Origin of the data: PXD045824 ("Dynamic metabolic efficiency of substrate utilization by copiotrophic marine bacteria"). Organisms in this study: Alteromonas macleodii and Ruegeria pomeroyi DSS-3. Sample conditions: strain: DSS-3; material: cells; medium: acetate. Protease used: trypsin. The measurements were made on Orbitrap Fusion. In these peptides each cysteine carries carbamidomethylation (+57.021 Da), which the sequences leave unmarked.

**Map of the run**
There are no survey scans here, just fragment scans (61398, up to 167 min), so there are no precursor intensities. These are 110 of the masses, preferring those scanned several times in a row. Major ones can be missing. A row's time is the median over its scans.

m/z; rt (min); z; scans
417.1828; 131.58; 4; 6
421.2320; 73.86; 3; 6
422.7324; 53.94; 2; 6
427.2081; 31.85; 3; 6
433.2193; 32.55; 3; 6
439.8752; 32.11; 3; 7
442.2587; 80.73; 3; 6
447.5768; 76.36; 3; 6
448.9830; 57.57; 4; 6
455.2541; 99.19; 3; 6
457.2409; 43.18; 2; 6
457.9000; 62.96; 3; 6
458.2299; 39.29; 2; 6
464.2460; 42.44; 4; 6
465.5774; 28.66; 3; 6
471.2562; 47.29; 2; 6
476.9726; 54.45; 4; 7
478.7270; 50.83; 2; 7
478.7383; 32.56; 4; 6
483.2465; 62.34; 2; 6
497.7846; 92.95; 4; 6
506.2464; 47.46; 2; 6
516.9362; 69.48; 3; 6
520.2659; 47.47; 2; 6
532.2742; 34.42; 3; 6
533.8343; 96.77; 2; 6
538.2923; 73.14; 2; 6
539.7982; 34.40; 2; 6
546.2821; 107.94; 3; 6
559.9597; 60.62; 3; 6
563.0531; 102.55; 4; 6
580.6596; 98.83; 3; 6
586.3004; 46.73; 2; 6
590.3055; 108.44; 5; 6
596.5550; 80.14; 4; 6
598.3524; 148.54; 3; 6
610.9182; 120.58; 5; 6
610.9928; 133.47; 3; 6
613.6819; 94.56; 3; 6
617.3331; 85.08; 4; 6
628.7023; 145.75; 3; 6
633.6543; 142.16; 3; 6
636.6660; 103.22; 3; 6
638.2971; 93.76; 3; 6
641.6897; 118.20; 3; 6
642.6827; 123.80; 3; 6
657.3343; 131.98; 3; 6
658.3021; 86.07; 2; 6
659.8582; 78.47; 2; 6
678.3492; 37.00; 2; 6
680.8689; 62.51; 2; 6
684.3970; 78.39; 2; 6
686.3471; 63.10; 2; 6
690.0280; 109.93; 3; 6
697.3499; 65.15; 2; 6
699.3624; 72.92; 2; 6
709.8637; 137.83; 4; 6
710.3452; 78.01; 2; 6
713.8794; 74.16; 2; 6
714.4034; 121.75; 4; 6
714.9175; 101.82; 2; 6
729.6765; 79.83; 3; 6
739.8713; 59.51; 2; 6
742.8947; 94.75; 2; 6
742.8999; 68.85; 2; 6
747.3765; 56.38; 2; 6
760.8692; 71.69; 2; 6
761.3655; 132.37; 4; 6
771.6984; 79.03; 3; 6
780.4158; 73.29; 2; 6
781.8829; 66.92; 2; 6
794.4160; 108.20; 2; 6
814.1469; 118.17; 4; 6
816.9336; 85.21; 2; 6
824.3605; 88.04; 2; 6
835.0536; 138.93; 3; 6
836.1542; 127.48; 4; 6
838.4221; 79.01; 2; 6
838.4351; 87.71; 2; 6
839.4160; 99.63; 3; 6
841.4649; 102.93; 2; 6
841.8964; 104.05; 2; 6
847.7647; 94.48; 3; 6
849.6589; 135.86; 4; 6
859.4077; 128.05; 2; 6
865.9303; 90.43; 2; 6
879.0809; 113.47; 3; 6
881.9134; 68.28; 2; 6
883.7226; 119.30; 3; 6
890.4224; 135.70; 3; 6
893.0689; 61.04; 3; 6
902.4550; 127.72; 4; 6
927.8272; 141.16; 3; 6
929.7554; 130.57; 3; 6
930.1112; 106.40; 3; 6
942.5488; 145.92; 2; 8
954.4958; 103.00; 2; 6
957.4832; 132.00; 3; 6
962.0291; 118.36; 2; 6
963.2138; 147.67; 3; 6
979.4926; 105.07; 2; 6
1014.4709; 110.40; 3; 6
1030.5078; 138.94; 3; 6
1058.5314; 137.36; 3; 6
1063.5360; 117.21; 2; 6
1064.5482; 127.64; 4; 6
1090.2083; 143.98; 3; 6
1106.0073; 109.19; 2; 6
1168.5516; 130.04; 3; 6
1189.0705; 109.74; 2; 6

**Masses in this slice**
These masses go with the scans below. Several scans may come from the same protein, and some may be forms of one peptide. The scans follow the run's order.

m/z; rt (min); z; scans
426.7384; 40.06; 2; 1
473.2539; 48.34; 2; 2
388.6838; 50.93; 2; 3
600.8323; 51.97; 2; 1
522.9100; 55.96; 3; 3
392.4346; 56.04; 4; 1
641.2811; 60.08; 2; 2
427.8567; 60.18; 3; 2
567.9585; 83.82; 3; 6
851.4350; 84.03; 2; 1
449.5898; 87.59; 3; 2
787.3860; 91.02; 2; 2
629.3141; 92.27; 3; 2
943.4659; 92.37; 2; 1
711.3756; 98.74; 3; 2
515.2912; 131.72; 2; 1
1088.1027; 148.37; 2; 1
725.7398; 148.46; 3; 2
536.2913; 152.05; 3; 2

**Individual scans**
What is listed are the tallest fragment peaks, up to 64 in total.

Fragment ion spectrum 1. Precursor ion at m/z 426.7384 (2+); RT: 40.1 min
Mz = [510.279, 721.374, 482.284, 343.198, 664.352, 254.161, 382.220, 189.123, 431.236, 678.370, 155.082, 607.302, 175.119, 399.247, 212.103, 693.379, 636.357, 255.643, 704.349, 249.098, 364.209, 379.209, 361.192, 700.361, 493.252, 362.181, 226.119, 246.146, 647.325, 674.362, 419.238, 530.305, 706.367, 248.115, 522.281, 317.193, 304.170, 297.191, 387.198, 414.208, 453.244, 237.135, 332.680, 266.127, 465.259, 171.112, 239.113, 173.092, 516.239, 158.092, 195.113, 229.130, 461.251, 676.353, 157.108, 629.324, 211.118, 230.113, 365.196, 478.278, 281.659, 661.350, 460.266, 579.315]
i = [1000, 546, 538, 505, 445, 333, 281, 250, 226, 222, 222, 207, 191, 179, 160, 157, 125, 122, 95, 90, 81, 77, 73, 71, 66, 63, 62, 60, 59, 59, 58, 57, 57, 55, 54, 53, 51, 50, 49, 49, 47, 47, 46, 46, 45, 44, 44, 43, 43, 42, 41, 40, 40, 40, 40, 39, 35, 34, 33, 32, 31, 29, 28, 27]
Identified fragments: y2 189.123 | y3 246.146 | y4 343.198 | b2 254.161 | b3 382.220 | b4 510.279 | b4^2 255.643 | b5^2 304.170 | b6 664.352 | b6^2 332.680 | b7 721.374 | b7^2 361.192 | y2-18 171.112 | b2-17 237.135 | b3-18 364.209 | b3-17 365.196 | b4-17 493.252 | b6-17 647.325 | b7-17 704.349 | a4 482.284 | a6 636.357 | a7 693.379 | internal PG 155.082 | internal PGG 212.103 | internal PQ 226.119
Possible identities:
  RPQQPGGI, probability 99%

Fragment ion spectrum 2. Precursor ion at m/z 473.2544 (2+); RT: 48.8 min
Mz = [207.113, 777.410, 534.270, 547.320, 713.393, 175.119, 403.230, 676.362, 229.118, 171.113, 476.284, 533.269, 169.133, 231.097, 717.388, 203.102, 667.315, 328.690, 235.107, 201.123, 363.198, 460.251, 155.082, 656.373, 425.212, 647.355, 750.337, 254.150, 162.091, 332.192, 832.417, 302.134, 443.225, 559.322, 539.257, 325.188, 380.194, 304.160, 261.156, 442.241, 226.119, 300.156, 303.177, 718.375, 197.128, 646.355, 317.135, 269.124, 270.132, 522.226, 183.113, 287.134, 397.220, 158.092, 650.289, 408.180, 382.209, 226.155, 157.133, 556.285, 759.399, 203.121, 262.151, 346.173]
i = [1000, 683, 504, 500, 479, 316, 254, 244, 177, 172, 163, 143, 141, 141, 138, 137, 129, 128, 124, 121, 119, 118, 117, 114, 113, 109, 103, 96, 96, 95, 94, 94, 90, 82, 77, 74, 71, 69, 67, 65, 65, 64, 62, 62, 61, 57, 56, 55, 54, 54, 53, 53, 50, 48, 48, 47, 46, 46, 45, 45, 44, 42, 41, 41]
Identified fragments: y1 175.119 | y2 303.177 | y4 533.269 | y5 646.355 | y6 717.388 | y7 832.417 | b2 229.118 | b3 300.156 | y1-17 158.092 | a2 201.123
Possible identities:
  LDALTEQR, probability 90%
Apparently also in the isolation window: SFGPVQANK, 2+, precursor 474.25. Ions: b2 235.107 | y2 261.156 | y3 332.192 | y4 460.251 | y5 559.322 | y6 656.373 | y7 713.393

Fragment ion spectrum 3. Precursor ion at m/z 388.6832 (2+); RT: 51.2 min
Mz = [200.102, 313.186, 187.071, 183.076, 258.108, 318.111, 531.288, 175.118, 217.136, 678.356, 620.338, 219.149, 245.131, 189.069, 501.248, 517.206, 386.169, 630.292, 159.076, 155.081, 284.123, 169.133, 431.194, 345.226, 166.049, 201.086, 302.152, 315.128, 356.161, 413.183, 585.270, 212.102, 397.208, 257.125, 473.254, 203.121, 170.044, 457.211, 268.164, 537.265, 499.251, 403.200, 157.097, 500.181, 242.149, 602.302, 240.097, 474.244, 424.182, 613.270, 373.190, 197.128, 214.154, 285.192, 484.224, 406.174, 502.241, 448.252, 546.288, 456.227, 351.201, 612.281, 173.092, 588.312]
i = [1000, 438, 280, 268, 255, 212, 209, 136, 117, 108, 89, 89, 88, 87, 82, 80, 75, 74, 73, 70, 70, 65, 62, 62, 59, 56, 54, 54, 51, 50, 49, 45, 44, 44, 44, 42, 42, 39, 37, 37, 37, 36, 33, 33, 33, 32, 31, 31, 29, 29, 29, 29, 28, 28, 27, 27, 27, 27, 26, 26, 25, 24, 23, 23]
Identified fragments: b2 200.102 | b3 313.186 | b5 501.248 | b6 630.292 | y3-18 258.108 | y4-18 315.128 | b2-17 183.076 | b5-17 484.224 | b6-18 612.281 | b6-17 613.270 | a3 285.192 | a5 473.254 | internal GE-28 159.076 | internal EA-28 173.092 | internal GE 187.071 | internal MG 189.069 | internal EA 201.086 | internal QI-28 214.154 | internal IM-28 217.136 | internal QI 242.149 | internal IM 245.131 | internal IMG 302.152 | internal MGE 318.111 | internal QIM 373.190 | internal IMGE 431.194
Possible identities:
  AQIMGEAG, probability 35%

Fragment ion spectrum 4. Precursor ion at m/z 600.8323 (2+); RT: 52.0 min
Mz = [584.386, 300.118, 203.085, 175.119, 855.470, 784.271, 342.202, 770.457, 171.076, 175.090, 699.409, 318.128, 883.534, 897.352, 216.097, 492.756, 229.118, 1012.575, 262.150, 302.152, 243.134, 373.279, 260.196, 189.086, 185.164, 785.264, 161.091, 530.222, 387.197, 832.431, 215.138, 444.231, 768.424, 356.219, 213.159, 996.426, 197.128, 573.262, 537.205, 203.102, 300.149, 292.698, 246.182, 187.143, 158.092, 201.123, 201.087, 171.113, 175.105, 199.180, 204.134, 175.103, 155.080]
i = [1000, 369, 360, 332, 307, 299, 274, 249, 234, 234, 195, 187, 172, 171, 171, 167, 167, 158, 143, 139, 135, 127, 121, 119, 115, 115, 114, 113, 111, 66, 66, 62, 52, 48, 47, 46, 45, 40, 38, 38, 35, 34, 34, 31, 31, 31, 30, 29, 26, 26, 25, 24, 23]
Identified fragments: y1 175.119 | y5 584.386 | y5^2 292.698 | y6 699.409 | y7 770.457 | y8 883.534 | y9 1012.575 | b2 189.086 | b3 318.128 | y1-17 158.092 | b2-18 171.076 | b3-18 300.118 | a2 161.091 | internal EL-28 215.138 | internal EL 243.134
Possible identities:
  STELADPALKR, probability 99%
Apparently also in the isolation window: AMVISCCDSR, 2+, precursor 599.75. Ions: b2 203.085 | y2 262.150 | b3 302.152 | y4 537.205 | y6 784.271 | y7 897.352 | y8 996.426

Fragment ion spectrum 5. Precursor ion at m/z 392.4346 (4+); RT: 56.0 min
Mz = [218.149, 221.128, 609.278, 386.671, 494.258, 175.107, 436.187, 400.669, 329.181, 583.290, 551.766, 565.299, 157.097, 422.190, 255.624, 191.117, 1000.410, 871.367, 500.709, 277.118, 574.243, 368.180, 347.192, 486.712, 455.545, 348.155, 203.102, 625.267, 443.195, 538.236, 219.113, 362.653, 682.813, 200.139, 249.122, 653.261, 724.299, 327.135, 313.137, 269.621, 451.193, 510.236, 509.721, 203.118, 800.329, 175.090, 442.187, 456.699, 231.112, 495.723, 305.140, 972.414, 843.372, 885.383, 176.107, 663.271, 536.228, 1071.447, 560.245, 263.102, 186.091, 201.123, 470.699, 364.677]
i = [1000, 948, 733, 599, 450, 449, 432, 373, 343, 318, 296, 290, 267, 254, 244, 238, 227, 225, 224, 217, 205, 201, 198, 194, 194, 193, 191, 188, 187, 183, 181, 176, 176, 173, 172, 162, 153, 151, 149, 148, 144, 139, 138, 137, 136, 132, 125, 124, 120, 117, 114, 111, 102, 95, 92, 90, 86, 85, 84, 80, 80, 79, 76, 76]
Identified fragments: y2 218.149 | y3 347.192 | y4 494.258 | y5 565.299 | y9^2 551.766 | y9^3 368.180 | y10^2 609.278 | y11^2 682.813 | y11^3 455.545 | b2 203.102 | y2-18 200.139 | y2-17 201.123 | y3-18 329.181 | a2 175.107 | internal AFE 348.155 | internal DREH 538.236
Possible identities:
  TTFDDREHAFEAK, probability 99%

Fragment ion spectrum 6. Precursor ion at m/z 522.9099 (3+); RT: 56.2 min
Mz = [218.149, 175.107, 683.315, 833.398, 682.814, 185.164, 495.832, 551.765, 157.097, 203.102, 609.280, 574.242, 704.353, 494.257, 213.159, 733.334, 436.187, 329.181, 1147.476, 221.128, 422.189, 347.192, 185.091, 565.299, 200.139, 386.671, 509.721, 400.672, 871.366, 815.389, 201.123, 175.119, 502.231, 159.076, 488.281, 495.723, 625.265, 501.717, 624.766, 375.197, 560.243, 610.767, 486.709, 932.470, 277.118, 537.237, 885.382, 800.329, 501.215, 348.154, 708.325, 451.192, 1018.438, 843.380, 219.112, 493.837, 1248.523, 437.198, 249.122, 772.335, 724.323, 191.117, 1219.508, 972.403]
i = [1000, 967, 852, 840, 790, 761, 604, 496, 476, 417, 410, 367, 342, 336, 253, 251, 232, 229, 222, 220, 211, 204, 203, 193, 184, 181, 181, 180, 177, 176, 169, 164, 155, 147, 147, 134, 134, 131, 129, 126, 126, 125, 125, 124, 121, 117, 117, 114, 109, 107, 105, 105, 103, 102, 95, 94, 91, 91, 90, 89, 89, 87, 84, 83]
The same neutral mass as scan 5, in a different charge state and at about the same time. Recurring here: scan 5's b2, y2, y3, y4, y5, y9^2, y10^2 and y11^2.
Identified fragments: y2 218.149 | y3 347.192 | y4 494.257 | y5 565.299 | y9^2 551.765 | y10^2 609.280 | y11^2 682.814 | y12^2 733.334 | b2 203.102 | b8^2 501.717 | b9^2 537.237 | b10^2 610.767 | y2-18 200.139 | y2-17 201.123 | y3-18 329.181 | y12-18^2 724.323 | b2-18 185.091 | a2 175.107 | internal AFE 348.154 | y11^2 isotope 683.315
Possible identities:
  TTFDDREHAFEAK, probability 99%
Apparently also in the isolation window: LVESELAER, 2+, precursor 523.28. Ions: y1 175.119 | b2 213.159 | y3 375.197 | y4 488.281 | y6 704.353 | y7 833.398 | y8 932.470

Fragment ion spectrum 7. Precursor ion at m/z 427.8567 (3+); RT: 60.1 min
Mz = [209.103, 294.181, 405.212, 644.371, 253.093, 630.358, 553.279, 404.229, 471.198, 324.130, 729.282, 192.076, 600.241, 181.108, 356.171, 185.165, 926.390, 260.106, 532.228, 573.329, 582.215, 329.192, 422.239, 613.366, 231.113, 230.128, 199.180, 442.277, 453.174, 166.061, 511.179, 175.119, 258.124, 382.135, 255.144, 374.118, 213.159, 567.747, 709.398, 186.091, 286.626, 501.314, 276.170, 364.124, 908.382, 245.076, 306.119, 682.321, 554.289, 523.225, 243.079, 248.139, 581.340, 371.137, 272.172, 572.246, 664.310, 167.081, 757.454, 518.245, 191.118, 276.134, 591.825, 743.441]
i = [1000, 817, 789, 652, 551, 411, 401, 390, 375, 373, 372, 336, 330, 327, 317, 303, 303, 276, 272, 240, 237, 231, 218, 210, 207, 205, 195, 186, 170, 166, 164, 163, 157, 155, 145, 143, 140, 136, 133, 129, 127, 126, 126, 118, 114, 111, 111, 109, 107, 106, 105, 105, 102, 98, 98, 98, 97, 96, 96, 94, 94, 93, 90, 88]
Identified fragments: y2 294.181 | y3 422.239 | y4 553.279 | y5 682.321 | y7 926.390 | y8^2 532.228 | y9^2 567.747 | b3 356.171 | b4 471.198 | b5 600.241 | b6 729.282 | y2-18 276.170 | y3-18 404.229 | y3-17 405.212 | y5-18 664.310 | y7-18 908.382 | y8-18^2 523.225 | a2 191.118 | a5 572.246 | internal AHD 324.130 | internal HDE-18 364.124 | internal DEE 374.118 | internal HDE 382.135 | internal AHDE 453.174 | internal HDEE 511.179
Possible identities:
  FAHDEEMQFK, probability 99%

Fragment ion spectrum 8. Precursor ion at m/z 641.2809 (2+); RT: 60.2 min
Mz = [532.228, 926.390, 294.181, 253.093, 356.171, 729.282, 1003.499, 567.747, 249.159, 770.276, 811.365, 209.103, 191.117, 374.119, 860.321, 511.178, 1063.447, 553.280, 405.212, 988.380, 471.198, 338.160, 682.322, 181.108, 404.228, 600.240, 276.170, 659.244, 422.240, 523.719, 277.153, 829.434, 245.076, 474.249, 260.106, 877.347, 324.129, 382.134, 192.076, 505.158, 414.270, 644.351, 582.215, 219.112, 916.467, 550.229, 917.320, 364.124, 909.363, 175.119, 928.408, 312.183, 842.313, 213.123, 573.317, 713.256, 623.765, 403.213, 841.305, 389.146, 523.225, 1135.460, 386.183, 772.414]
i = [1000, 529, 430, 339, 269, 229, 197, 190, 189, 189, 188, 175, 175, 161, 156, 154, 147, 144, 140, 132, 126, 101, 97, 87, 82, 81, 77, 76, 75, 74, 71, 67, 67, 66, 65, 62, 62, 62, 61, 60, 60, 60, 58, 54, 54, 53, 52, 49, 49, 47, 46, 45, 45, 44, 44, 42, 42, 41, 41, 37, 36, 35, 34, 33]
Same neutral mass as scan 7, at another charge and at about the same time. Shared peaks include that scan's b6, y2, y3, y4, y5, y7, y8^2 and y9^2.
Identified fragments: y2 294.181 | y3 422.240 | y4 553.280 | y5 682.322 | y6 811.365 | y7 926.390 | y8 1063.447 | y8^2 532.228 | y9^2 567.747 | b2 219.112 | b3 356.171 | b4 471.198 | b5 600.240 | b6 729.282 | b7 860.321 | b8 988.380 | y2-18 276.170 | y2-17 277.153 | y3-18 404.228 | y3-17 405.212 | y7-17 909.363 | y8-18^2 523.225 | y8-17^2 523.719 | b3-18 338.160 | b7-18 842.313 | a2 191.117 | internal AH-28 181.108 | internal AH 209.103 | internal DE 245.076 | internal HD 253.093 | internal MQ 260.106 | internal AHD 324.129 | internal HDE-18 364.124 | internal DEE 374.119 | internal HDE 382.134 | internal EMQ 389.146 | internal DEEM 505.158 | internal HDEE 511.178
Possible identities:
  FAHDEEMQFK, probability 99%

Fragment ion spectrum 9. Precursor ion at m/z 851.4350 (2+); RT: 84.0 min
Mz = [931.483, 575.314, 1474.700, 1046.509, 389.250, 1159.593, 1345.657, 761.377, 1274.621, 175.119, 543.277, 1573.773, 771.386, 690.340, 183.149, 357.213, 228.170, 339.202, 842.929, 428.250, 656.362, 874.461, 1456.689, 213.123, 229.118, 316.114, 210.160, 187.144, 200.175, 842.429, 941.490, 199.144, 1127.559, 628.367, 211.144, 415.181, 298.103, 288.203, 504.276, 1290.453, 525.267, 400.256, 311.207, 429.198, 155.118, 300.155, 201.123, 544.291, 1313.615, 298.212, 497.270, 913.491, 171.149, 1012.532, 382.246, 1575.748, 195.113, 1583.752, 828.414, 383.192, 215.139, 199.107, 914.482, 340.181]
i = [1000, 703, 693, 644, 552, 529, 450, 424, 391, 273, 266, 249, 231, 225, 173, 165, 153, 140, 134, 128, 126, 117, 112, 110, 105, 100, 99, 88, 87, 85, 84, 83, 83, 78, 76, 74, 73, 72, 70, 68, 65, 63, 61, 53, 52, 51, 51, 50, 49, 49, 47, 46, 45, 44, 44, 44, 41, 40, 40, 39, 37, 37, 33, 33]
Identified fragments: y1 175.119 | y2 288.203 | y3 389.250 | y4 504.276 | y5 575.314 | y6 690.340 | y7 761.377 | y8 874.461 | y9 931.483 | y10 1046.509 | y11 1159.593 | y12 1274.621 | y13 1345.657 | y14 1474.700 | y15 1573.773 | b2 228.170 | b3 357.213 | b4 428.250 | b5 543.277 | b6 656.362 | b7 771.386 | b8 828.414 | b9 941.490 | b10 1012.532 | b11 1127.559 | b13 1313.615 | y14-18 1456.689 | b2-18 210.160 | b2-17 211.144 | b3-18 339.202 | b5-18 525.267 | a2 200.175 | a4 400.256 | a6 628.367 | a9 913.491 | p-18^2 842.429 | p-17^2 842.929 | internal TI-28 187.144 | internal VE-28 201.123 | internal TI 215.139 | internal VE 229.118 | internal EAD-18 298.103 | internal VEA 300.155 | internal EAD 316.114 | internal VEAD 415.181 | internal EADL 429.198
Possible identities:
  KVEADLDGLADADTIR, probability 99%

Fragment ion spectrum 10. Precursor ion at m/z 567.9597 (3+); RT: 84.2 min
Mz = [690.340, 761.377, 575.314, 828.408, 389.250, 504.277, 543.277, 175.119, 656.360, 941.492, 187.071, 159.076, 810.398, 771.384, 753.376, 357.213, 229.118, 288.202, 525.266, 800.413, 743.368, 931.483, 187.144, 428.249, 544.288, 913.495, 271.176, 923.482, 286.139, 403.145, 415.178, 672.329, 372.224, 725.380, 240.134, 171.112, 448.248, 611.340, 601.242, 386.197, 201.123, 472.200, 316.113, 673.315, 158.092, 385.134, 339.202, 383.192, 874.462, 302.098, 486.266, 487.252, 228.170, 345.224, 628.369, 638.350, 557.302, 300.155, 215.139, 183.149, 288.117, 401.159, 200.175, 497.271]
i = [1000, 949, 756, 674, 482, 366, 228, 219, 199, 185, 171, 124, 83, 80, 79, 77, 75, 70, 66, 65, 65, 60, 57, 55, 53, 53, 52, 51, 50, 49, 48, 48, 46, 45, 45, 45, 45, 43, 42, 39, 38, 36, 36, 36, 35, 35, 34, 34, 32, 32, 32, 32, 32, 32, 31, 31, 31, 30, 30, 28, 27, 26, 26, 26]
Same neutral mass as scan 9, in a different charge state and at about the same time. The peaks in common include scan 9's y2, y3, y4, y5, y6, y7, y8 and y9.
Identified fragments: y1 175.119 | y2 288.202 | y3 389.250 | y4 504.277 | y5 575.314 | y6 690.340 | y7 761.377 | y8 874.462 | y9 931.483 | b2 228.170 | b3 357.213 | b4 428.249 | b5 543.277 | b6 656.360 | b7 771.384 | b7^2 386.197 | b8 828.408 | b9 941.492 | y1-17 158.092 | y2-17 271.176 | y3-17 372.224 | y4-18 486.266 | y4-17 487.252 | y5-18 557.302 | y6-18 672.329 | y6-17 673.315 | y7-18 743.368 | b3-18 339.202 | b5-18 525.266 | b6-18 638.350 | b7-18 753.376 | b8-18 810.398 | b9-18 923.482 | a2 200.175 | a6 628.369 | a8 800.413 | a9 913.495 | internal AD-28 159.076 | internal GL 171.112 | internal AD 187.071 | internal TI-28 187.144 | internal VE-28 201.123 | internal TI 215.139 | internal VE 229.118 | internal LDG 286.139 | internal ADT 288.117 | internal VEA 300.155 | internal DAD 302.098 | internal EAD 316.113 | internal DADT 403.145 | internal VEAD 415.178
Possible identities:
  KVEADLDGLADADTIR, probability 99%

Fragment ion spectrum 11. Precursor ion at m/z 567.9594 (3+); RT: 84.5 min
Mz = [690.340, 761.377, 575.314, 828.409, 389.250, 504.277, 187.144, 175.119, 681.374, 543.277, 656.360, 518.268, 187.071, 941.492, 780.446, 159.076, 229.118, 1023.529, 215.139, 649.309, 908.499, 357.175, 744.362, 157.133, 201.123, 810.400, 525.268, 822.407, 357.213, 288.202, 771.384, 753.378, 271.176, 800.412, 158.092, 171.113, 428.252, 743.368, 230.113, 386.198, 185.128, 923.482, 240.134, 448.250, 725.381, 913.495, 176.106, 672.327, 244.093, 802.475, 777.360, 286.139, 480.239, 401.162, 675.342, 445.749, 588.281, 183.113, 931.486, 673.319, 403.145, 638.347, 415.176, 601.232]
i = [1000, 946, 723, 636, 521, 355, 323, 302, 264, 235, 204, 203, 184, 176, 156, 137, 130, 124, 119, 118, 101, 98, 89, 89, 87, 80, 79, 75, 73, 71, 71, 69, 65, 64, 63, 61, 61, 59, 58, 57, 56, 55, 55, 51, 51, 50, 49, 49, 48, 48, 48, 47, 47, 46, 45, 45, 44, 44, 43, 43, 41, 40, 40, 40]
Same precursor as scan 10 and at about the same time. Recurring here: that scan's y1, y2, y3, y4, y5, y6, y7 and y9.
Identified fragments: y1 175.119 | y2 288.202 | y3 389.250 | y4 504.277 | y5 575.314 | y6 690.340 | y7 761.377 | y9 931.486 | b3 357.213 | b4 428.252 | b5 543.277 | b6 656.360 | b7 771.384 | b7^2 386.198 | b8 828.409 | b9 941.492 | y1-17 158.092 | y2-17 271.176 | y6-18 672.327 | y6-17 673.319 | y7-18 743.368 | b5-18 525.268 | b6-18 638.347 | b7-18 753.378 | b8-18 810.400 | b9-18 923.482 | a8 800.412 | a9 913.495 | internal LA-28 157.133 | internal AD-28 159.076 | internal GL 171.113 | internal LA 185.128 | internal AD 187.071 | internal TI-28 187.144 | internal TI 215.139 | internal LDG 286.139 | internal DADT 403.145
Possible identities:
  KVEADLDGLADADTIR, probability 99%
Apparently also in the isolation window: IDQVIYVMR, 2+, precursor 568.81. Ions: b2 229.118 | b3 357.175 | y5 681.374 | y6 780.446 | y7 908.499 | y8 1023.529

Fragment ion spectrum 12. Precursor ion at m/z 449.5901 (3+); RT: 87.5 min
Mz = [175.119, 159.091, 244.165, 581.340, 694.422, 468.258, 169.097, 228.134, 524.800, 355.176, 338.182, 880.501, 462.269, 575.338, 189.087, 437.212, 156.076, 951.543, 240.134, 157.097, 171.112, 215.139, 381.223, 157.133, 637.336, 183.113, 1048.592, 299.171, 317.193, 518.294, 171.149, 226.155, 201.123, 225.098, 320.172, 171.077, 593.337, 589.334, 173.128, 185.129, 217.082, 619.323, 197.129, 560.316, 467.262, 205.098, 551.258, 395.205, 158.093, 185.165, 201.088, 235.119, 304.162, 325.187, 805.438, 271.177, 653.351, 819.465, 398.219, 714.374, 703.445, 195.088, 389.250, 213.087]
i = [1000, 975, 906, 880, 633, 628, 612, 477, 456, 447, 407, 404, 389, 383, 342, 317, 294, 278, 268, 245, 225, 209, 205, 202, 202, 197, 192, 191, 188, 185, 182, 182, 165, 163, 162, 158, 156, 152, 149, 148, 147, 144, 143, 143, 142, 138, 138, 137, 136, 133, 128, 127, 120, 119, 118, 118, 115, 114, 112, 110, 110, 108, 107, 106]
Identified fragments: y2 244.165 | y3 381.223 | y4 468.258 | y5 581.340 | y6 694.422 | y7 880.501 | y8 951.543 | y9 1048.592 | y9^2 524.800 | y10^2 560.316 | b3 228.134 | b4 299.171 | b6 467.262 | y2-18 226.155 | a4 271.177 | internal APA 240.134 | internal LSH-18 320.172 | internal GVAP 325.187 | internal LSH 338.182 | internal PAW 355.176 | Imm-W 159.091
Possible identities:
  AGVAPAWLLSHPK, probability 99%

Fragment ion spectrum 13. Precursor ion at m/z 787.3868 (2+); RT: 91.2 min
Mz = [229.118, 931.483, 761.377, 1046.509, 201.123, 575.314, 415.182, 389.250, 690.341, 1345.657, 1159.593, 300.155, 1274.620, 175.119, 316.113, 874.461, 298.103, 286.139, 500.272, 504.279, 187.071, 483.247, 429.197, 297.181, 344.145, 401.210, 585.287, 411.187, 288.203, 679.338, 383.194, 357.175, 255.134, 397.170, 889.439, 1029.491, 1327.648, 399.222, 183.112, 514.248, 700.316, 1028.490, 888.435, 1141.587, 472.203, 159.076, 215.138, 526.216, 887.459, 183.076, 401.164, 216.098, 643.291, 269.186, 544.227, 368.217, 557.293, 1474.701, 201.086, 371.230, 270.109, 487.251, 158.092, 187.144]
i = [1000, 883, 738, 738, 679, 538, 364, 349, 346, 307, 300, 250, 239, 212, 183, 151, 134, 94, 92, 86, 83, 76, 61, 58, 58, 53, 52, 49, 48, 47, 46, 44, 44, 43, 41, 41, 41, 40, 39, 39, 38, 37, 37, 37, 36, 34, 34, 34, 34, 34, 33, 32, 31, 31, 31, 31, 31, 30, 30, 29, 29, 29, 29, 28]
Compared with scan 9, the neutral mass is about 128.10 Da lighter. The peaks in common include scan 9's y7, y8, y9, y10, y11, y12, y13 and y14. Moved by the same mass: that scan's b3 to 229.118 (b2 here), b4 to 300.155 (b3 here), b5 to 415.182 (b4 here), b7 to 643.291 (b6 here), b8 to 700.316 (b7 here).
Identified fragments: y1 175.119 | y2 288.203 | y3 389.250 | y4 504.279 | y5 575.314 | y6 690.341 | y7 761.377 | y8 874.461 | y9 931.483 | y10 1046.509 | y11 1159.593 | y12 1274.620 | y13 1345.657 | y14 1474.701 | b2 229.118 | b3 300.155 | b4 415.182 | b6 643.291 | b7 700.316 | y1-17 158.092 | y4-17 487.251 | y10-18 1028.490 | y10-17 1029.491 | y11-18 1141.587 | y13-18 1327.648 | b4-18 397.170 | a2 201.123 | internal AD-28 159.076 | internal EA-18 183.076 | internal AD 187.071 | internal TI-28 187.144 | internal EA 201.086 | internal TI 215.138 | internal LDG 286.139 | internal EAD-18 298.103 | internal EAD 316.113 | internal DLD 344.145 | internal DGLA 357.175 | internal LDGL 399.222 | internal DLDG 401.164 | internal EADL 429.197
Possible identities:
  VEADLDGLADADTIR, probability 99%

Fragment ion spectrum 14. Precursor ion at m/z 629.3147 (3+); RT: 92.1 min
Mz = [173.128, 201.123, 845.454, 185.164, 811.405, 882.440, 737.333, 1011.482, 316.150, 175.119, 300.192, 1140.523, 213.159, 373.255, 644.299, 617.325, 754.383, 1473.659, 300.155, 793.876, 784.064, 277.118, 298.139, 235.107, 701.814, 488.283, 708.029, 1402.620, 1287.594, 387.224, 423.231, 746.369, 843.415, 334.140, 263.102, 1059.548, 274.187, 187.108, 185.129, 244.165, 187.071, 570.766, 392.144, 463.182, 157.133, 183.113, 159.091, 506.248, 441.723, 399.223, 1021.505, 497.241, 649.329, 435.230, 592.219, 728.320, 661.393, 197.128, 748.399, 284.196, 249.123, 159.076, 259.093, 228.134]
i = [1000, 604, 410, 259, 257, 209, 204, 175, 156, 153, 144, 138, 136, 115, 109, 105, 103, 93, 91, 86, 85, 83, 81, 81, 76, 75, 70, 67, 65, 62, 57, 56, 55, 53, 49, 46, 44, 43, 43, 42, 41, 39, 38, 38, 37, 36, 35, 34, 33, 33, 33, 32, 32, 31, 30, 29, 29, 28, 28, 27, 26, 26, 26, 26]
Identified fragments: y1 175.119 | y2 274.187 | y3 373.255 | y4 488.283 | y5 617.325 | y6 754.383 | y7 811.405 | y8 882.440 | y8^2 441.723 | y9 1011.482 | y9^2 506.248 | y10 1140.523 | y10^2 570.766 | y11 1287.594 | y11^2 644.299 | y12 1402.620 | y12^2 701.814 | y13 1473.659 | y13^2 737.333 | y14^2 793.876 | y15^2 843.415 | b2 201.123 | b3 300.192 | y9-18^2 497.241 | y13-18^2 728.320 | b2-18 183.113 | a2 173.128 | internal IA-28 157.133 | internal AD-28 159.076 | internal IA 185.129 | internal VI-28 185.164 | internal AD 187.071 | internal VI 213.159 | internal DF-28 235.107 | internal FE-28 249.123 | internal EE 259.093 | internal DF 263.102 | internal FE 277.118 | internal VIA 284.196 | internal IAD 300.155 | internal ADF 334.140 | internal DFE 392.144 | internal VIAD 399.223 | internal ADFE 463.182
Possible identities:
  TVVIADFEEAGHEDVVR, probability 99%

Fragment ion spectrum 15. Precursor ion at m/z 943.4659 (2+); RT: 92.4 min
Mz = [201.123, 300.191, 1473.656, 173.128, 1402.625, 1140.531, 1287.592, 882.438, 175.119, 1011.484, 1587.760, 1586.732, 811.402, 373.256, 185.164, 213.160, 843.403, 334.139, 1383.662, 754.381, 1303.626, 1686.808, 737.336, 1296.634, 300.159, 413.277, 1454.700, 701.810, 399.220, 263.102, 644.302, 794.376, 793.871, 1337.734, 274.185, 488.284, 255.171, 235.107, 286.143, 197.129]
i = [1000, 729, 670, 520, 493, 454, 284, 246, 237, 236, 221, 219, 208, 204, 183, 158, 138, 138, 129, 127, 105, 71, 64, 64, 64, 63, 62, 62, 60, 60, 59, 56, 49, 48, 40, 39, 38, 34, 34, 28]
Same neutral mass as scan 14, in a different charge state and at about the same time. Recurring here: scan 14's y11, y11^2, y12, y12^2, y13, y13^2, y14^2 and y15^2.
Identified fragments: y1 175.119 | y2 274.185 | y3 373.256 | y4 488.284 | y6 754.381 | y7 811.402 | y8 882.438 | y9 1011.484 | y10 1140.531 | y11 1287.592 | y11^2 644.302 | y12 1402.625 | y12^2 701.810 | y13 1473.656 | y13^2 737.336 | y14 1586.732 | y14^2 793.871 | y15^2 843.403 | b2 201.123 | b3 300.191 | b4 413.277 | y7-17 794.376 | a2 173.128 | internal VI-28 185.164 | internal VI 213.160 | internal DF-28 235.107 | internal DF 263.102 | internal ADF 334.139 | internal VIAD 399.220
Possible identities:
  TVVIADFEEAGHEDVVR, probability 99%

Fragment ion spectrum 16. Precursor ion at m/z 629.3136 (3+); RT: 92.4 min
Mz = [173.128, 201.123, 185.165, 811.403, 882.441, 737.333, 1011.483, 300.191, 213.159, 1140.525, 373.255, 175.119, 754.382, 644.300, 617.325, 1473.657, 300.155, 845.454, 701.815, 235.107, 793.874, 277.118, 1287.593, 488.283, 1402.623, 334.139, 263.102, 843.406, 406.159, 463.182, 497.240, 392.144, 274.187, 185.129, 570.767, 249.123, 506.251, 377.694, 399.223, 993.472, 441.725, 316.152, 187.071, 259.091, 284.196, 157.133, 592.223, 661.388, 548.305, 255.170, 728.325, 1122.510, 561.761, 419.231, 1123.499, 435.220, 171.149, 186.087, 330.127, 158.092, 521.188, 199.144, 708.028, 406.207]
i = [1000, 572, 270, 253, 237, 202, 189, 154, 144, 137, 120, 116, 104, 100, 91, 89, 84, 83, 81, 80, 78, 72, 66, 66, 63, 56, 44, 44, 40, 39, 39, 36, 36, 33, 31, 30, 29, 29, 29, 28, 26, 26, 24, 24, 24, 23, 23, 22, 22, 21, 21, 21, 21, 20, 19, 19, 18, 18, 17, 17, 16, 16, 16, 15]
Same neutral mass as scan 15, in a different charge state and at about the same time. The peaks in common include that scan's y11, y11^2, y12, y12^2, y13, y13^2, y14^2 and y15^2.
Identified fragments: y1 175.119 | y2 274.187 | y3 373.255 | y4 488.283 | y5 617.325 | y6 754.382 | y6^2 377.694 | y7 811.403 | y7^2 406.207 | y8 882.441 | y8^2 441.725 | y9 1011.483 | y10 1140.525 | y10^2 570.767 | y11 1287.593 | y11^2 644.300 | y12 1402.623 | y12^2 701.815 | y13 1473.657 | y13^2 737.333 | y14^2 793.874 | y15^2 843.406 | b2 201.123 | b3 300.191 | y1-17 158.092 | y9-18 993.472 | y9-18^2 497.240 | y10-18 1122.510 | y10-17 1123.499 | y10-18^2 561.761 | y13-18^2 728.325 | a2 173.128 | internal IA-28 157.133 | internal VV-28 171.149 | internal IA 185.129 | internal VI-28 185.165 | internal AD 187.071 | internal VV 199.144 | internal VI 213.159 | internal DF-28 235.107 | internal FE-28 249.123 | internal EE 259.091 | internal DF 263.102 | internal FE 277.118 | internal VIA 284.196 | internal IAD 300.155 | internal EEA 330.127 | internal ADF 334.139 | internal DFE 392.144 | internal VIAD 399.223 | internal FEE 406.159 | internal ADFE 463.182 | internal DFEE 521.188
Possible identities:
  TVVIADFEEAGHEDVVR, probability 99%

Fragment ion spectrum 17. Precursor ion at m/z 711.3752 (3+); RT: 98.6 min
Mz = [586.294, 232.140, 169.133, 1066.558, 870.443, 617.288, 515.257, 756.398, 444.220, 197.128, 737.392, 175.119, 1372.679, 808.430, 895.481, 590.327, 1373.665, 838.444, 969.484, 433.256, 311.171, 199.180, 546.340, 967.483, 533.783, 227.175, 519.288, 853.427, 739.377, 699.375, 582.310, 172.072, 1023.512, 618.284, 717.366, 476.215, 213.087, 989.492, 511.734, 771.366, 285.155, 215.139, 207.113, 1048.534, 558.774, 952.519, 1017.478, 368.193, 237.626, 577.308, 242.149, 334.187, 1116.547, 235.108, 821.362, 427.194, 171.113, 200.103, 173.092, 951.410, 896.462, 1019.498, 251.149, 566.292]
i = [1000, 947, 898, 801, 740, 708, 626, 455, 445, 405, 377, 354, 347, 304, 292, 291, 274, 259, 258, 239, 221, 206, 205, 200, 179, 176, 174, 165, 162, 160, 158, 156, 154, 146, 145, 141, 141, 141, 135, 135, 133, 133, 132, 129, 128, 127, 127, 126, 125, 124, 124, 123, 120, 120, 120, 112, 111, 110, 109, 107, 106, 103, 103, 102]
Identified fragments: y1 175.119 | y2 232.140 | y4 444.220 | y5 515.257 | y6 586.294 | y7 699.375 | y8 756.398 | y9 870.443 | b2 197.128 | b4 433.256 | b5 546.340 | b7 838.444 | b9 1066.558 | b9^2 533.783 | b10^2 582.310 | y4-17 427.194 | y8-17 739.377 | a2 169.133 | internal GL 171.113 | internal NG 172.072 | internal DP 213.087 | internal GLA 242.149 | internal HI 251.149 | internal NGL 285.155 | internal PVN 311.171 | internal PVH 334.187 | internal PVNG 368.193
Possible identities:
  VPVHIYEIDPVNGLAAPDGR, probability 99%
Apparently also in the isolation window: VPDSPPMSASAAQSAFASVSAR, 3+, precursor 712.01. Ions: y5 519.288 | y6 590.327 | y7 737.392 | y8 808.430

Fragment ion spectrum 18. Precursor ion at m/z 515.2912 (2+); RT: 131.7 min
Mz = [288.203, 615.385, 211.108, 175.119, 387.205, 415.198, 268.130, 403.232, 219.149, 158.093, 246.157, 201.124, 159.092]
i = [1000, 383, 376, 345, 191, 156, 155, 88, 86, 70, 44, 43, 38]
Identified fragments: y1 175.119 | y2 288.203 | y3 403.232 | y5 615.385 | b3 415.198 | y1-17 158.093 | a3 387.205
Possible identities:
  ERELVDIR, probability 90%

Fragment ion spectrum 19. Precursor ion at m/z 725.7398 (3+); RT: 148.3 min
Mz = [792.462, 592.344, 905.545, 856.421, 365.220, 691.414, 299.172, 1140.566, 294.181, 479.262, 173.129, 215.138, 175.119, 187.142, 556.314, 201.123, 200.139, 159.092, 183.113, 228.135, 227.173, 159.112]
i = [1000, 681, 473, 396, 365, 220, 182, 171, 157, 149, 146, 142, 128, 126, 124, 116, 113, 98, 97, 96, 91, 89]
Identified fragments: y2 294.181 | y3 365.220 | y3^2 183.113 | y4 479.262 | y5 592.344 | y6 691.414 | y7 792.462 | y8 905.545 | b3 299.172 | b6 556.314 | b9 856.421 | internal SL-28 173.129 | internal LT-28 187.142 | internal NL-28 200.139 | internal SL 201.123 | internal LT 215.138 | internal NL 228.135
Possible identities:
  IGQTGVADNLTSLLTVLNAFK, probability 99%

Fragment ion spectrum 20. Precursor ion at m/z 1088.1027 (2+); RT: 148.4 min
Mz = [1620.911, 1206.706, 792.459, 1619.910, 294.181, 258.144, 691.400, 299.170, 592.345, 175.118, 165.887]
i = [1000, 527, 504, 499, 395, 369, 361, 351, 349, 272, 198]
The same neutral mass as scan 19, in a different charge state and at about the same time. Recurring here: scan 19's b3, y2, y5 and y7.
Identified fragments: y2 294.181 | y5 592.345 | y7 792.459 | y11 1206.706 | y15 1619.910 | b3 299.170 | internal TGV 258.144
Possible identities:
  IGQTGVADNLTSLLTVLNAFK, probability 90%

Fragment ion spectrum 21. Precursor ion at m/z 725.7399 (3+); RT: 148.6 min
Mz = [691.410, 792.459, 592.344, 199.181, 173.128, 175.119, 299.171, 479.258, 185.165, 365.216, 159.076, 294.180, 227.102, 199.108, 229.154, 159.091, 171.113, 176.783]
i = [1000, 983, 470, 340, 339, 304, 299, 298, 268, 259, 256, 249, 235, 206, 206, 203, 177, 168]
Same precursor as scan 19 and at about the same time. Recurring here: scan 19's b3, y2, y3, y4, y5, y6 and y7.
Identified fragments: y2 294.180 | y3 365.216 | y4 479.258 | y5 592.344 | y6 691.410 | y7 792.459 | b2 171.113 | b3 299.171 | internal TG 159.076
Possible identities:
  IGQTGVADNLTSLLTVLNAFK, probability 90%

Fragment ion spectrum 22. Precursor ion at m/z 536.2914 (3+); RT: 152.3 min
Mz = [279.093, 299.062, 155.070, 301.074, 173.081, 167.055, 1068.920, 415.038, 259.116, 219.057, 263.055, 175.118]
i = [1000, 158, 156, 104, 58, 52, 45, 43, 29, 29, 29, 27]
Identified fragments: no assignments
Possible identities: none found

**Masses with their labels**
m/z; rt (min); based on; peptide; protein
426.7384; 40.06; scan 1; RPQQPGGI; R body protein RebB-like protein (Q5LKI2)
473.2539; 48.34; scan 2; LDALTEQR; Peptidase, M48 family (Q5LQH3)
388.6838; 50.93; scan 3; AQIMGEAG (only a guess); Aldolase (Q5LS82), if the peptide is right
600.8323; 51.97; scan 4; STELADPALKR; Peptidase, M48 family (Q5LQH3)
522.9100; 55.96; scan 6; TTFDDREHAFEAK; Aldolase (Q5LS82)
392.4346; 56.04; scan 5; TTFDDREHAFEAK; Aldolase (Q5LS82)
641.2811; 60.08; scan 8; FAHDEEMQFK; Aldolase (Q5LS82)
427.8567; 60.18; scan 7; FAHDEEMQFK; Aldolase (Q5LS82)
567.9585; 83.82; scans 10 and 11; KVEADLDGLADADTIR; Aldolase (Q5LS82)
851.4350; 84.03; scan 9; KVEADLDGLADADTIR; Aldolase (Q5LS82)
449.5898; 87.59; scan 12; AGVAPAWLLSHPK; Peptidase, M48 family (Q5LQH3)
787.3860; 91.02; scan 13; VEADLDGLADADTIR; Aldolase (Q5LS82)
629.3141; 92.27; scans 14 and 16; TVVIADFEEAGHEDVVR; Aldolase (Q5LS82)
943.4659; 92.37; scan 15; TVVIADFEEAGHEDVVR; Aldolase (Q5LS82)
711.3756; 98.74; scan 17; VPVHIYEIDPVNGLAAPDGR; Peptidase, M48 family (Q5LQH3)
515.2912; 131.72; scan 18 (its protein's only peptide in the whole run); ERELVDIR; Bacterial conjugation TrbI-like family protein (A0AB36FNC2) (rests on one peptide)
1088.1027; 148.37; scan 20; IGQTGVADNLTSLLTVLNAFK; R body protein RebB-like protein (Q5LKI2)
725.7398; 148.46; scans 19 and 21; IGQTGVADNLTSLLTVLNAFK; R body protein RebB-like protein (Q5LKI2)
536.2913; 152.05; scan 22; unknown; -

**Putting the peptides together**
- Scans 1, 19, 20 and 21: 2 peptides of R body protein RebB-like protein (SPOA0399, Q5LKI2). These scans cover residues 86-114 of its 114 residues.
- Scans 2, 4, 12 and 17: 4 peptides of Peptidase, M48 family (SPO2517, Q5LQH3). These scans cover residues 33-43, 57-76 and 190-210 of its 228 residues.
- Scans 5, 6, 7, 8, 9, 10, 11, 13, 14, 15 and 16: 5 peptides of Aldolase (SPO1886, Q5LS82). These scans cover residues 2-24 and 54-86 of its 105 residues. Scan 3 may belong here too.